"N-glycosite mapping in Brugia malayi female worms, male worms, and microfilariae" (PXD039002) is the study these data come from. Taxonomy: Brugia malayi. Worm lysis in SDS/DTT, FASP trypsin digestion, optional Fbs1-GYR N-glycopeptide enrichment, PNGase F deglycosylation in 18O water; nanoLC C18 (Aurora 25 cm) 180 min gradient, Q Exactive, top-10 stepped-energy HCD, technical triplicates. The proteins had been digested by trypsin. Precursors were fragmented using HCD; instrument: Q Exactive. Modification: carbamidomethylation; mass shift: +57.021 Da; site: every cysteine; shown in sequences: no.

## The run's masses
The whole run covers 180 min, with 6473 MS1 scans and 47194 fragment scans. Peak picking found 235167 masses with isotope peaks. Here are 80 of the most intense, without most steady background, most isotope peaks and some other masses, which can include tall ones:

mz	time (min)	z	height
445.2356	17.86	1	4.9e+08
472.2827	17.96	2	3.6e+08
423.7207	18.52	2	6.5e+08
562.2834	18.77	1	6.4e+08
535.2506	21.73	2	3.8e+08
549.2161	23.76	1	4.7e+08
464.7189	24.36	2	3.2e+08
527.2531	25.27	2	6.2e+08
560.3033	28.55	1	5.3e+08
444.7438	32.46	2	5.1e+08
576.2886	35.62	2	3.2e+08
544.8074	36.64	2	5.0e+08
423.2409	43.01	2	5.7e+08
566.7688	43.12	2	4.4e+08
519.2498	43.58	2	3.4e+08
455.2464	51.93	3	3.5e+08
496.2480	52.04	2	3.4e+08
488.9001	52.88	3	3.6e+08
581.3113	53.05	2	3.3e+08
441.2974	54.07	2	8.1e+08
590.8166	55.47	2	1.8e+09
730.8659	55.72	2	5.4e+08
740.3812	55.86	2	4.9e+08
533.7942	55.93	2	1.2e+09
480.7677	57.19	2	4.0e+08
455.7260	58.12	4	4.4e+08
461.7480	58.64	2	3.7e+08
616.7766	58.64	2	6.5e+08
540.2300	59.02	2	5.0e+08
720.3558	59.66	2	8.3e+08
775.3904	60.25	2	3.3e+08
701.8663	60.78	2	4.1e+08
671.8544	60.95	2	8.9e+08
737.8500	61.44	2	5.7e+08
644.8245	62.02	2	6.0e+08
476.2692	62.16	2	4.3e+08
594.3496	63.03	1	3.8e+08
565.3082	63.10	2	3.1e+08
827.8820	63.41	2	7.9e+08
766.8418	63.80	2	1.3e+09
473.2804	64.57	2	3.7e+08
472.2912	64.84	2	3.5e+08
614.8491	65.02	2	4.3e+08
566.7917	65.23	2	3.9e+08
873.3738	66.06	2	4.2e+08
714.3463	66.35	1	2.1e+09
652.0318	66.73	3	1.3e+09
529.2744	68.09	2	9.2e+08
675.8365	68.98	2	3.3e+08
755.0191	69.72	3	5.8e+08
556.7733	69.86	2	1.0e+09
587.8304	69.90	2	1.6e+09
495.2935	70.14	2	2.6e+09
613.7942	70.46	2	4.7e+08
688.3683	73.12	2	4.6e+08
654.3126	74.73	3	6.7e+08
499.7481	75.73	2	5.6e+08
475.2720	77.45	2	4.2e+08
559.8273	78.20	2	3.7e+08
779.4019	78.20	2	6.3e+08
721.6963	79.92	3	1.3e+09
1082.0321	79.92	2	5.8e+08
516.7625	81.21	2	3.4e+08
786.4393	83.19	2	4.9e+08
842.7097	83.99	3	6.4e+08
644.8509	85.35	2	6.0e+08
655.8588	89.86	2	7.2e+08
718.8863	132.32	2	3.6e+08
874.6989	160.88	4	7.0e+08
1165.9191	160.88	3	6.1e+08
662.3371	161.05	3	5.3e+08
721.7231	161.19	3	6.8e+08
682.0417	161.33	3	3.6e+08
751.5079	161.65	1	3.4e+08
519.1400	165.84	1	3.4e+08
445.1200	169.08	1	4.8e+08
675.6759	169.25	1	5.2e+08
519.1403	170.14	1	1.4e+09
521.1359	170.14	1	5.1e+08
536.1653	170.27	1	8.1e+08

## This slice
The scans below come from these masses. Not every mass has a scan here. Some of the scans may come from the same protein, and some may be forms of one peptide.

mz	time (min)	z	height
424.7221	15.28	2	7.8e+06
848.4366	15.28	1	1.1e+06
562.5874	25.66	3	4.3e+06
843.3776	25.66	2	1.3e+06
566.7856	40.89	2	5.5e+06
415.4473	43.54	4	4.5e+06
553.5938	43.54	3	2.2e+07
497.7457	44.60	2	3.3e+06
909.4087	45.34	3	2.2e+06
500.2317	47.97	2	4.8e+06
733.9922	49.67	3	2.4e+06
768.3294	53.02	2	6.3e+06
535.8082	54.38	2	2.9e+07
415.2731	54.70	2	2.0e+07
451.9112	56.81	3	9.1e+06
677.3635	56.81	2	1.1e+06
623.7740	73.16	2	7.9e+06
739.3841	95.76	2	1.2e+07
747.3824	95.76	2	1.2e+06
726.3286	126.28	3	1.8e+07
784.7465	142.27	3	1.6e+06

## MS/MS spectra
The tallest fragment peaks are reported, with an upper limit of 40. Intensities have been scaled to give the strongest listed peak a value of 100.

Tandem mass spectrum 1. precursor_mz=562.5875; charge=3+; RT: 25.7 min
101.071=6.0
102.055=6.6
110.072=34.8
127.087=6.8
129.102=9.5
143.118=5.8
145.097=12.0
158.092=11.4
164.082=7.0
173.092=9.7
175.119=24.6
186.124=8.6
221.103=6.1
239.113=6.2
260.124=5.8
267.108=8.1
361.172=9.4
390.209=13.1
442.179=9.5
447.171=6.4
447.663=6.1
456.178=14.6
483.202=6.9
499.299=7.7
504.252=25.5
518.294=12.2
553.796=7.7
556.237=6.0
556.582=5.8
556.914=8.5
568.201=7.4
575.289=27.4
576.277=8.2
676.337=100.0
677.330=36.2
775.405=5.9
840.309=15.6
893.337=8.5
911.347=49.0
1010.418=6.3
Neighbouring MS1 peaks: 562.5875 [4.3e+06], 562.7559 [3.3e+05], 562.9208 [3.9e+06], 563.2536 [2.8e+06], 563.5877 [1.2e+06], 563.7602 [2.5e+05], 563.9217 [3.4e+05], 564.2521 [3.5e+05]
Best hit: N(deam)GEEHTGNAVTANNTR (confidence 95%)
Protein: BMA-RSP-5 (bma-rsp-5, A0A0J9XY87)
Annotation:
676.337  y6
911.347  b9
110.072  Imm-H
575.289  y5
504.252  y4
175.119  y1
840.309  b8
456.178  b9^2
390.209  y3
145.097  int. TA-CO
158.092  y1-NH3
173.092  int. TA
556.914  p-NH3^3
893.337  b9-H2O
267.108  int. EH
568.201  b5
102.055  Imm-E
447.171  b9-H2O^2
1010.418  b10
239.113  int. HT
447.663  b9-NH3^2
221.103  int. HT-H2O
556.237  b11^2
775.405  y7
556.582  p-H2O^3

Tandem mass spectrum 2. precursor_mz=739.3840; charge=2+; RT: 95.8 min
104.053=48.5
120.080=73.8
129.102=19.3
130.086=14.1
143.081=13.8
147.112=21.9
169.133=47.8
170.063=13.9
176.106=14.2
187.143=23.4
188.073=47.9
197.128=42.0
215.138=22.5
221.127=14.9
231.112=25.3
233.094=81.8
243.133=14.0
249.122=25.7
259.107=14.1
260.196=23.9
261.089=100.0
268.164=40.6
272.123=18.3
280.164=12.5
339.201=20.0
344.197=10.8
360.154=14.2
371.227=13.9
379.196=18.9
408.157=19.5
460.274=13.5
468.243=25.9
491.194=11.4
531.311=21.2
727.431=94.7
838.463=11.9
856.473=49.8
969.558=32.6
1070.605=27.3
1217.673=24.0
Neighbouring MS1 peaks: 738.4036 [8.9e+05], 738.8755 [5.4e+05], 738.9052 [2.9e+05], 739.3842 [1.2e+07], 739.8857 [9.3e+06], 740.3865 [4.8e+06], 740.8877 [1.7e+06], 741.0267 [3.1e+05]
Best hit: MEFTLEPVAAELK (confidence 99%)
Protein: Phosphoglycerate kinase (bma-pgk-1, A0A0H5S3P5)
Annotation:
261.089  b2
727.431  y7
233.094  a2
120.080  Imm-F
856.473  y8
104.053  Imm-M
169.133  int. PV-CO
197.128  int. PV
268.164  int. PVA
969.558  y9
1070.605  y10
468.243  int. PVAAE
249.122  int. FT
231.112  int. FT-H2O
1217.673  y11
260.196  y2
187.143  int. TL-CO
215.138  int. TL
147.112  y1
531.311  y5
339.201  int. PVAA
408.157  b3
129.102  y1-H2O
272.123  int. AAE
221.127  int. FT-CO
130.086  y1-NH3
243.133  int. LE
371.227  y3-H2O
143.081  int. AA
460.274  y4
838.463  y8-H2O
491.194  b4-H2O

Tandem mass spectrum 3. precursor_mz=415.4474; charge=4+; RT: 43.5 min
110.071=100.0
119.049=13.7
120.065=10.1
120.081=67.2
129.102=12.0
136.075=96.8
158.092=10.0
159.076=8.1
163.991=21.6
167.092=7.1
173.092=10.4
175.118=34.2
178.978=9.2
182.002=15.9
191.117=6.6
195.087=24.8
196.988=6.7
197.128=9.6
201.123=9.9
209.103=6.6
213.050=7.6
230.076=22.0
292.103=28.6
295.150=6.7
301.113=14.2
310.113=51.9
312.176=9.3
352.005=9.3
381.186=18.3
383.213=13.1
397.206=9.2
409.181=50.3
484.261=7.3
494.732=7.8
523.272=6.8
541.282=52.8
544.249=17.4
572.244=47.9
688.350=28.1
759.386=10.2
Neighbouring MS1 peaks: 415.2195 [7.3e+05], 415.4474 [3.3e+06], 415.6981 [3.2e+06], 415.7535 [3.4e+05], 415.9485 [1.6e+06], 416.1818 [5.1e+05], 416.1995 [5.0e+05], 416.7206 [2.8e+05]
Best hit: HGDVYVNDAFGTAHR (confidence 99%)
Protein: Phosphoglycerate kinase (bma-pgk-1, A0A0H5S3P5)
Annotation:
110.071  Imm-H
136.075  Imm-Y
120.081  Imm-F
541.282  y5
310.113  b3
409.181  b4
572.244  b5
175.118  y1
292.103  b3-H2O
688.350  y6
195.087  b2
230.076  int. ND
381.186  a4
544.249  a5
301.113  int. NDA
383.213  y3
173.092  int. TA
759.386  y7
158.092  y1-NH3
312.176  y2
159.076  int. GT
494.732  y9^2
484.261  y4
167.092  a2
523.272  y5-H2O
295.150  y2-NH3
209.103  int. AH

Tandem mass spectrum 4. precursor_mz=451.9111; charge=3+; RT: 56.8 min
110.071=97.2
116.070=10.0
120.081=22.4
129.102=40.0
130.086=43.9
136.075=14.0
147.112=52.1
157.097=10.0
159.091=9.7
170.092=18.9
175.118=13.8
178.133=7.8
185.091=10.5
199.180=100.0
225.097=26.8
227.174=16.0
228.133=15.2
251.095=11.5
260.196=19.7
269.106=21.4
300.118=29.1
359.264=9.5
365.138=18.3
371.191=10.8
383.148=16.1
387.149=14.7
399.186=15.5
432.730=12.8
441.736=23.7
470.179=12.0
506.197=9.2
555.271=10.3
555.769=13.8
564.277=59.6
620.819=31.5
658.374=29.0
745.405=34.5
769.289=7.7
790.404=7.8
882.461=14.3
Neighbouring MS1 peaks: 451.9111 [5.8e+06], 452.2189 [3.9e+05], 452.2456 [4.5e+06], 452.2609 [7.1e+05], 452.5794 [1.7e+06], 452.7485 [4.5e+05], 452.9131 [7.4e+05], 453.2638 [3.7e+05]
Best hit: LINMHSPSDVLK (confidence 99%)
Protein: Small ribosomal subunit protein uS10 (bma-rps-20, A0A0K0JRG3)
Annotation:
199.180  a2
110.071  Imm-H
564.277  y10^2
147.112  y1
130.086  y1-NH3
129.102  y1-H2O
745.405  y7
620.819  y11^2
300.118  int. PSD
658.374  y6
225.097  int. HS
441.736  y8^2
269.106  int. MH
260.196  y2
383.148  int. NMH
227.174  b2
399.186  int. PSDV
228.133  int. IN
387.149  int. SPSD
882.461  y8
555.769  y10-NH3^2
432.730  y8-H2O^2
470.179  int. NMHS
185.091  int. SP
555.271  y10-H2O^2
157.097  int. SP-CO
359.264  y3

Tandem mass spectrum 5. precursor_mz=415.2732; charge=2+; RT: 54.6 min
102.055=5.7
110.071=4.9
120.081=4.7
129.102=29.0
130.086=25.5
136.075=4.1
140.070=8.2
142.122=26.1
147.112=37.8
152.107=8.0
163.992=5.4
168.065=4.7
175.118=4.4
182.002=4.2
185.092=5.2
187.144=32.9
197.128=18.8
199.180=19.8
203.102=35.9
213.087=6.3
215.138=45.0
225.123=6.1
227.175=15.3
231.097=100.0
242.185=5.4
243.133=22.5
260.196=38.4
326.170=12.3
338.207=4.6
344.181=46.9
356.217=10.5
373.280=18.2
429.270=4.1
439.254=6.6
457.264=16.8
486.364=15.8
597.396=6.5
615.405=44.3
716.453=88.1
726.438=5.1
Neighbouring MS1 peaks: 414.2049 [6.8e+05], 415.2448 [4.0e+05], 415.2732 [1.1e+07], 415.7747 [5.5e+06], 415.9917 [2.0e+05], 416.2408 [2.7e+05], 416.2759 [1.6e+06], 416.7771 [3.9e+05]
Best hit: ITEILLK (confidence 80%); or ITELLLK (confidence 15%)
Leucine and isoleucine cannot be told apart here.
Protein: BMA-RSP-5 (bma-rsp-5, A0A0J9XY87)
Annotation, taking the likeliest candidate:
231.097  int. TE
716.453  y6
344.181  b3
215.138  b2
615.405  y5
260.196  y2
147.112  y1
203.102  int. TE-CO
187.144  a2
129.102  y1-H2O
130.086  y1-NH3
243.133  int. EI
199.180  int. IL-CO
197.128  b2-H2O
373.280  y3
457.264  b4
486.364  y4
227.175  int. IL
326.170  b3-H2O
356.217  int. EIL
439.254  b4-H2O
597.396  y5-H2O
213.087  int. TE-H2O
225.123  int. EI-H2O
102.055  Imm-E
242.185  y2-H2O
338.207  int. EIL-H2O
429.270  a4

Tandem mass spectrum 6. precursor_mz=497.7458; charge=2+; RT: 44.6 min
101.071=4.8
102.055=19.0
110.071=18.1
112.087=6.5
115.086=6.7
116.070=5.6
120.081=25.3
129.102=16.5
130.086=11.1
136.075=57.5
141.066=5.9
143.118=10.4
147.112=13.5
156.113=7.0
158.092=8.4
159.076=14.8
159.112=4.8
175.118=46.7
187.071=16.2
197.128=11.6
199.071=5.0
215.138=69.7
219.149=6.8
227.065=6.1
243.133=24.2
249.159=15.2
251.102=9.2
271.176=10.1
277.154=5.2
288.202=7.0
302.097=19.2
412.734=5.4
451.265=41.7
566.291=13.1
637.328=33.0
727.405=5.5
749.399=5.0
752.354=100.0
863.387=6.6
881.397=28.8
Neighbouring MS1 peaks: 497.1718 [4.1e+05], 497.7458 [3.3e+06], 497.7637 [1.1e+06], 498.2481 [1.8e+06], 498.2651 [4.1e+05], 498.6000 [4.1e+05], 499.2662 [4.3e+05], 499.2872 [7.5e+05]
Best hit: LEDADYIR (confidence 99%)
Protein: Bm2609 (Bm2609, A0A0I9N8N9)
Annotation:
752.354  y6
215.138  a2
136.075  Imm-Y
175.118  y1
451.265  y3
637.328  y5
881.397  y7
243.133  b2
302.097  int. DAD
102.055  Imm-E
187.071  int. DA
249.159  int. YI-CO
159.076  int. DA-CO
566.291  y4
271.176  y2-NH3
158.092  y1-NH3
288.202  y2
863.387  y7-H2O
112.087  Imm-R-NH3
277.154  int. YI

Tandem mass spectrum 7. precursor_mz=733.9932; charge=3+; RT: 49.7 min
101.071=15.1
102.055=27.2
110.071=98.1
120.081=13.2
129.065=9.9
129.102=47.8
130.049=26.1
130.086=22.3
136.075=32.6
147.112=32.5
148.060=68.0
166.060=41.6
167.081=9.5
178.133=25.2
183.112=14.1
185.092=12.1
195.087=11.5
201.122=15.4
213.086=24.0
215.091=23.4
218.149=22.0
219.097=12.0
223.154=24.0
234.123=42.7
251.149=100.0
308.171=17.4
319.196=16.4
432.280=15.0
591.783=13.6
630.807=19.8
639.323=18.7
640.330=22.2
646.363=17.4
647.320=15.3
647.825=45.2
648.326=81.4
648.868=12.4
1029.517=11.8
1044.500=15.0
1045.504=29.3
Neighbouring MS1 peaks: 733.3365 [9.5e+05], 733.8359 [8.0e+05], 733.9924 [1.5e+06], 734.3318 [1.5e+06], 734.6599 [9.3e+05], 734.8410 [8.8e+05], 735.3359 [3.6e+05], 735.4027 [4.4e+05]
Best hit: KSDTEETETTEVDSTATVGAE (confidence 60%)
Protein: BMA-RSP-5 (bma-rsp-5, A0A0J9XY87), if the peptide is right
Annotation:
648.326  y7
148.060  y1
102.055  Imm-E
130.049  y1-H2O
219.097  y2

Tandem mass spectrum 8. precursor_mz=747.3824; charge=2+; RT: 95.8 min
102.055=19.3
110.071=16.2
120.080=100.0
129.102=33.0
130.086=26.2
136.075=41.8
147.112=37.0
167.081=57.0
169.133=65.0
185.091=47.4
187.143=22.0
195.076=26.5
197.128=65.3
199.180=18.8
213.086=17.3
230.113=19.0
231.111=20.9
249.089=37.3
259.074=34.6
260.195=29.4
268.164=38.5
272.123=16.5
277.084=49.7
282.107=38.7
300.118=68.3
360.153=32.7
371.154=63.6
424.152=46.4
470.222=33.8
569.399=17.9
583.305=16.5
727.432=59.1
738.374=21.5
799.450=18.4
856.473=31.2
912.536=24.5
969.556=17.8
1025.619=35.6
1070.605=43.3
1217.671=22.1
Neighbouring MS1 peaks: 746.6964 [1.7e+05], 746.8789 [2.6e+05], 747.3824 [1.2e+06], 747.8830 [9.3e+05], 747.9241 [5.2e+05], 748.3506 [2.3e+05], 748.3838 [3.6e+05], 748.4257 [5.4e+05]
Against scan 2, the neutral mass is about 16.00 Da heavier. The peaks in common include that scan's y1, y2, y7, y8, y9, y10 and y11. Shifted by that mass: that scan's b2 to 277.084, b3 to 424.152.
Best hit: M(ox)EFTLEPVAAELK (confidence 99%)
Protein: Phosphoglycerate kinase (bma-pgk-1, A0A0H5S3P5)
Annotation:
120.080  Imm-F
727.432  y7
277.084  b2
424.152  b3
1070.605  y10
268.164  int. PVA
249.089  a2
147.112  y1
259.074  b2-H2O
129.102  y1-H2O
360.153  b3-CH4SO
856.473  y8
260.195  y2
130.086  y1-NH3
1217.671  y11
738.374  p-H2O^2
102.055  Imm-E
969.556  y9
213.086  b2-CH4SO
272.123  int. AAE

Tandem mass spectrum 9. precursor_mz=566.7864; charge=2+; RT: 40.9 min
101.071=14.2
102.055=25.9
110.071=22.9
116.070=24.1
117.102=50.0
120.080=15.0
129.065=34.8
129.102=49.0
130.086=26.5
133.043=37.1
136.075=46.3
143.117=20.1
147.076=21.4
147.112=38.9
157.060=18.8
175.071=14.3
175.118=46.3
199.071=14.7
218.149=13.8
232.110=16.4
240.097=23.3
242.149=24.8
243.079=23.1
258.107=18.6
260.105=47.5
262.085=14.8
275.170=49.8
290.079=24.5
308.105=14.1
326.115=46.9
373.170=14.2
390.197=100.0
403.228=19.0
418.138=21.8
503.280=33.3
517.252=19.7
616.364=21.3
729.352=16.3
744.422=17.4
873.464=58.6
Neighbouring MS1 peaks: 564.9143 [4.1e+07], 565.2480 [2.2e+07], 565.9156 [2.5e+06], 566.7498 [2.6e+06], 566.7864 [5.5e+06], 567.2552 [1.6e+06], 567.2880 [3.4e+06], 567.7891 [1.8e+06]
Best hit: VCEQLIN(deam)GAK (confidence 99%)
Protein: Small ribosomal subunit protein uS10 (bma-rps-20, A0A0K0JRG3)
Annotation:
390.197  y4
873.464  y8
275.170  y3
129.102  y1-H2O
260.105  b2
147.112  y1
133.043  Imm-C(cam)
503.280  y5
130.086  y1-NH3
102.055  Imm-E
418.138  int. CEQ
616.364  y6
517.252  y9^2
744.422  y7
232.110  a2
101.071  Imm-Q
373.170  y4-NH3
218.149  y2

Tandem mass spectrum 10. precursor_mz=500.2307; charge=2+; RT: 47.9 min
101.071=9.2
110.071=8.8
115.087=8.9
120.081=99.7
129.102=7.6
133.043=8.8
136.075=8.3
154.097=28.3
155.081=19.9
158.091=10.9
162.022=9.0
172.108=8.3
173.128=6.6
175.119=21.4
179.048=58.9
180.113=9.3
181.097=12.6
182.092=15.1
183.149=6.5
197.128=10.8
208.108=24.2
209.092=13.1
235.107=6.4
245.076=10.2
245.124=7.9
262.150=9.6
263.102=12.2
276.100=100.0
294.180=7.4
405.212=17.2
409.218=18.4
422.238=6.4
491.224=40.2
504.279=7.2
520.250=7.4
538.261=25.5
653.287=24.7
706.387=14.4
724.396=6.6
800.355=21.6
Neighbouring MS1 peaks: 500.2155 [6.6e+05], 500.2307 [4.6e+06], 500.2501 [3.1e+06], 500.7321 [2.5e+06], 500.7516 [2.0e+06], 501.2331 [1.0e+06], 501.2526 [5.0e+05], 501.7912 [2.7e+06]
Best hit: QAFDEFSR (confidence 99%)
Protein: Bm2609 (Bm2609, A0A0I9N8N9)
Annotation:
120.081  Imm-F
491.224  p-H2O^2
538.261  y4
653.287  y5
800.355  y6
175.119  y1
409.218  y3
182.092  b2-H2O
263.102  int. FD
158.091  y1-NH3
245.076  int. DE
262.150  y2
101.071  a1
172.108  a2
245.124  y2-NH3
520.250  y4-H2O
235.107  int. FS

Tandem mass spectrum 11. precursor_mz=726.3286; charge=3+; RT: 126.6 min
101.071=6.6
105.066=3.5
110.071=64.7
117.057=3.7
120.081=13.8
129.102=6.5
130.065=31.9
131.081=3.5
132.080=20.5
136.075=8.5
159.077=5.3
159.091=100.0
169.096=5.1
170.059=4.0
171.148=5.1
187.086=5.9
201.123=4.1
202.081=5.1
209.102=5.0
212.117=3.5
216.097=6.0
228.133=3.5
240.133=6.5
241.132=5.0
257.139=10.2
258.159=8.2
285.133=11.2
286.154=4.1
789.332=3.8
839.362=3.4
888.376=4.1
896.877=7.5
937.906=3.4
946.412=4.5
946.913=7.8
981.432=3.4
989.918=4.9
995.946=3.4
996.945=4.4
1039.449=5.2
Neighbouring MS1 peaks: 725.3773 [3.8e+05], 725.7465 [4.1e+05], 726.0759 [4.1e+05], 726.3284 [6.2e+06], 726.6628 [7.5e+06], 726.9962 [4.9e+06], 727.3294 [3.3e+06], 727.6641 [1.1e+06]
Best hit: unknown

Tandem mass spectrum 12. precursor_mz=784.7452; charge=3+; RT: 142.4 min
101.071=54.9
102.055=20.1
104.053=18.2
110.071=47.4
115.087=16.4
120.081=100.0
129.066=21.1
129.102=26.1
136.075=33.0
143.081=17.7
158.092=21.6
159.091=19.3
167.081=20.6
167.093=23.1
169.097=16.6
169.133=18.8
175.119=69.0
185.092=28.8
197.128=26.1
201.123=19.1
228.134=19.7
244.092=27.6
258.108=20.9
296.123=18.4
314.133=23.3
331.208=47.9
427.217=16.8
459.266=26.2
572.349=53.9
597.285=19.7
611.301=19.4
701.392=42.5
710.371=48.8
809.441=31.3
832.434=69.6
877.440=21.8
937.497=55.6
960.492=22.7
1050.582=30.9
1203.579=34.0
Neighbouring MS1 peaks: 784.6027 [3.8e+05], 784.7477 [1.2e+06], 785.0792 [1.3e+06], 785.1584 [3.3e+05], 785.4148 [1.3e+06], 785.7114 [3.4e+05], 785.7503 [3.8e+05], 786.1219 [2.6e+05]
Best hit: VPSPSELVQIVDQQMELQGVR (confidence 99%)
Protein: Bm2609 (Bm2609, A0A0I9N8N9)
Annotation:
832.434  y7
175.119  y1
937.497  b9
101.071  Imm-Q
572.349  y5
710.371  b7
331.208  y3
701.392  y6
1203.579  y10
809.441  b8
1050.582  b10
185.092  int. PS
244.092  int. DQ
459.266  y4
197.128  b2
314.133  int. PSE
960.492  y8
158.092  y1-NH3
167.081  int. PS-H2O
102.055  Imm-E
597.285  b6
228.134  int. VQ
611.301  int. PSPSEL
169.133  a2
296.123  int. PSE-H2O
104.053  Imm-M
427.217  int. PSEL

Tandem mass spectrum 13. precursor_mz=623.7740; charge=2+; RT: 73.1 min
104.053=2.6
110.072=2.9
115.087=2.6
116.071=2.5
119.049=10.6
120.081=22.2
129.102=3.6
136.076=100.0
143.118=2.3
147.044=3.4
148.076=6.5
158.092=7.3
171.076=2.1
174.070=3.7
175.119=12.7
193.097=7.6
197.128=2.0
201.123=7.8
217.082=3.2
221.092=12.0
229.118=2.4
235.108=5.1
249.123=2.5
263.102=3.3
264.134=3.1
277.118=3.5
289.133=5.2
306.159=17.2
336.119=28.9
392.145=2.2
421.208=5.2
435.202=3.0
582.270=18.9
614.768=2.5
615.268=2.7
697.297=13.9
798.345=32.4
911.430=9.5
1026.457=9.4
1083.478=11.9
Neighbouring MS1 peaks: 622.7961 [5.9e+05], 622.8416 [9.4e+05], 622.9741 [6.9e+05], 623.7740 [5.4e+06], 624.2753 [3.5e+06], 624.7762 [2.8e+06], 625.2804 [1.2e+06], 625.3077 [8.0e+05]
Best hit: YGDLTDFEMR (confidence 99%)
Protein: BMA-RSP-5 (bma-rsp-5, A0A0J9XY87)
Annotation:
136.076  Imm-Y
798.345  y6
336.119  b3
120.081  Imm-F
582.270  y4
306.159  y2
697.297  y5
175.119  y1
221.092  b2
1083.478  y9
911.430  y7
1026.457  y8
201.123  int. DL-CO
193.097  a2
158.092  y1-NH3
289.133  y2-NH3
235.108  int. DF-CO
277.118  int. FE
263.102  int. DF
217.082  int. TD
435.202  y3
615.268  p-H2O^2 isotope
104.053  Imm-M
249.123  int. FE-CO
614.768  p-H2O^2
229.118  int. DL
392.145  int. DFE

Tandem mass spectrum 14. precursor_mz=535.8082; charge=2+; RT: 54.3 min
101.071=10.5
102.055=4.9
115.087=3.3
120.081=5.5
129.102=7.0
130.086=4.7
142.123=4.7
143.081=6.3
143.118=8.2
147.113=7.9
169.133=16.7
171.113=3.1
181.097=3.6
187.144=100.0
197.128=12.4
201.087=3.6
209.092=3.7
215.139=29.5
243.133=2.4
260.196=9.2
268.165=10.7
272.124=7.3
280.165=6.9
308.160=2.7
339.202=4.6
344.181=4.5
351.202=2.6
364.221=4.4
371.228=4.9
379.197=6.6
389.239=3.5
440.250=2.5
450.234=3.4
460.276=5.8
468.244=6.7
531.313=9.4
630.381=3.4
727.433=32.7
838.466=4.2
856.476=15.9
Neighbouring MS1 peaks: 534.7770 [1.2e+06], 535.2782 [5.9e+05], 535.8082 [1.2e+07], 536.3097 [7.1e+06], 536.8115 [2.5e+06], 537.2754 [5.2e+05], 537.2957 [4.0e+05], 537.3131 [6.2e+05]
Compared with scan 2, this peptide measures about 407.15 Da lighter. The peaks in common include scan 2's y1, y2, y4, y5, y7 and y8.
Best hit: TLEPVAAELK (confidence 99%)
Protein: Phosphoglycerate kinase (bma-pgk-1, A0A0H5S3P5)
Annotation:
187.144  a2
727.433  y7
215.139  b2
856.476  y8
197.128  b2-H2O
268.165  int. PVA
531.313  y5
260.196  y2
143.118  int. VA-CO
147.113  y1
272.124  int. AAE
129.102  y1-H2O
468.244  int. PVAAE
143.081  int. AA
460.276  y4
102.055  Imm-E
371.228  y3-H2O
130.086  y1-NH3
339.202  int. PVAA
344.181  b3
364.221  y7^2
838.466  y8-H2O
201.087  int. AE
389.239  y3
630.381  y6
115.087  int. AA-CO
171.113  int. VA
243.133  int. LE

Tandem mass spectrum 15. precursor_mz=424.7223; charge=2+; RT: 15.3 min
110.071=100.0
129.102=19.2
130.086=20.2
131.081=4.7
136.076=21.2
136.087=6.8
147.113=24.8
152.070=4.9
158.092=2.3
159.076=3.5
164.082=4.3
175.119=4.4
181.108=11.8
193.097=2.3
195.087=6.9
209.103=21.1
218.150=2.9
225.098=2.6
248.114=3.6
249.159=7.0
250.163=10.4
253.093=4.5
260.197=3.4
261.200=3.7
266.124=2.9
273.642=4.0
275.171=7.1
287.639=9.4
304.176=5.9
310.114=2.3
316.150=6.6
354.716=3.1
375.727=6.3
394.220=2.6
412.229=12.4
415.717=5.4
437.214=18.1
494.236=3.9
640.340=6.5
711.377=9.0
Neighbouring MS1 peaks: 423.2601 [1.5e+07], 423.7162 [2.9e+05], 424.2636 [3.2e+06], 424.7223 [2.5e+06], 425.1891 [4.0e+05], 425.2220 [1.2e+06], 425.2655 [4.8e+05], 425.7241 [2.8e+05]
Best hit: HALDHGAK (confidence 99%)
Protein: Phosphoglycerate kinase (bma-pgk-1, A0A0H5S3P5)
Annotation:
110.071  Imm-H
147.113  y1
209.103  b2
130.086  y1-NH3
129.102  y1-H2O
437.214  b4
412.229  y4
181.108  a2
287.639  b5^2
711.377  y7
275.171  y3
195.087  int. HG
316.150  b6^2
640.340  y6
304.176  b3-H2O
415.717  p-H2O^2
253.093  int. DH
218.150  y2
266.124  int. HGA
225.098  int. DH-CO
394.220  y4-H2O
310.114  int. DHG

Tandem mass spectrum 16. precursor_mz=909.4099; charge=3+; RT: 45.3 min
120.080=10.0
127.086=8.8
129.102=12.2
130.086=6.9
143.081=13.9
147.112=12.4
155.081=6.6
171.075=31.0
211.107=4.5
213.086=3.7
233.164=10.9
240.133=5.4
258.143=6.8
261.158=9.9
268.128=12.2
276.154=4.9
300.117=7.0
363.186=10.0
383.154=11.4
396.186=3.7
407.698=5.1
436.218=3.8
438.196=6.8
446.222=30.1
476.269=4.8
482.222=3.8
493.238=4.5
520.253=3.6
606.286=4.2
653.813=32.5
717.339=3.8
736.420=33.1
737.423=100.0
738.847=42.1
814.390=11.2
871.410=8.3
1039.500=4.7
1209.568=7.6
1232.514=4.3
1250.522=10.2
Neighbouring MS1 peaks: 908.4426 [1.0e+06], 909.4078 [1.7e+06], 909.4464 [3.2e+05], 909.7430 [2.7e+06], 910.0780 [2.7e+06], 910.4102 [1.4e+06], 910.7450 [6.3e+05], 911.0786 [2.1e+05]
Best hit: no confident match

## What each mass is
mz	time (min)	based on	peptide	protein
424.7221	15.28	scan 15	HALDHGAK	bma-pgk-1
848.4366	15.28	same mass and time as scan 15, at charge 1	HALDHGAK	bma-pgk-1
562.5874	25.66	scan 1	N(deam)GEEHTGNAVTANNTR	bma-rsp-5
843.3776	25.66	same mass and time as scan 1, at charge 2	N(deam)GEEHTGNAVTANNTR	bma-rsp-5
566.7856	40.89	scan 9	VCEQLIN(deam)GAK	bma-rps-20
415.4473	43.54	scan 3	HGDVYVNDAFGTAHR	bma-pgk-1
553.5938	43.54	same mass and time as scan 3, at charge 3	HGDVYVNDAFGTAHR	bma-pgk-1
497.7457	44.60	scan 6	LEDADYIR	Bm2609 (A0A0I9N8N9)
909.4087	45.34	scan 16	unknown	-
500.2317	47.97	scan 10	QAFDEFSR	Bm2609 (A0A0I9N8N9)
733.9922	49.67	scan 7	KSDTEETETTEVDSTATVGAE (uncertain)	bma-rsp-5, if the peptide is right
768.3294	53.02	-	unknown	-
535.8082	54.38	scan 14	TLEPVAAELK	bma-pgk-1
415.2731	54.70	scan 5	ITEILLK (I or L uncertain)	bma-rsp-5
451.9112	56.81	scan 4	LINMHSPSDVLK	bma-rps-20
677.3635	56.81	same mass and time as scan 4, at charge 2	LINMHSPSDVLK	bma-rps-20
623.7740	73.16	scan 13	YGDLTDFEMR	bma-rsp-5
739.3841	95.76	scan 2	MEFTLEPVAAELK	bma-pgk-1
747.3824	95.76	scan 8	M(ox)EFTLEPVAAELK	bma-pgk-1
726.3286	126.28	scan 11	unknown	-
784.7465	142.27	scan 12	VPSPSELVQIVDQQMELQGVR	Bm2609 (A0A0I9N8N9)

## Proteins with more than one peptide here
- Scans 1, 5 and 13: 3 peptides of BMA-RSP-5 (bma-rsp-5, A0A0J9XY87). These scans cover residues 29-35, 219-228 and 335-350 of its 405 residues. Scan 7 may belong here too.
- Scans 2, 3, 8, 14 and 15: 4 peptides of Phosphoglycerate kinase (bma-pgk-1, A0A0H5S3P5). These scans cover residues 48-55, 72-84 and 155-169 of its 415 residues.
- Scans 4 and 9: 2 peptides of Small ribosomal subunit protein uS10 (bma-rps-20, A0A0K0JRG3). These scans cover residues 36-45 and 89-100 of its 120 residues.
- Scans 6, 10 and 12: 3 peptides of Bm2609 (Bm2609, A0A0I9N8N9). These scans cover residues 49-56, 89-96 and 203-223 of its 235 residues.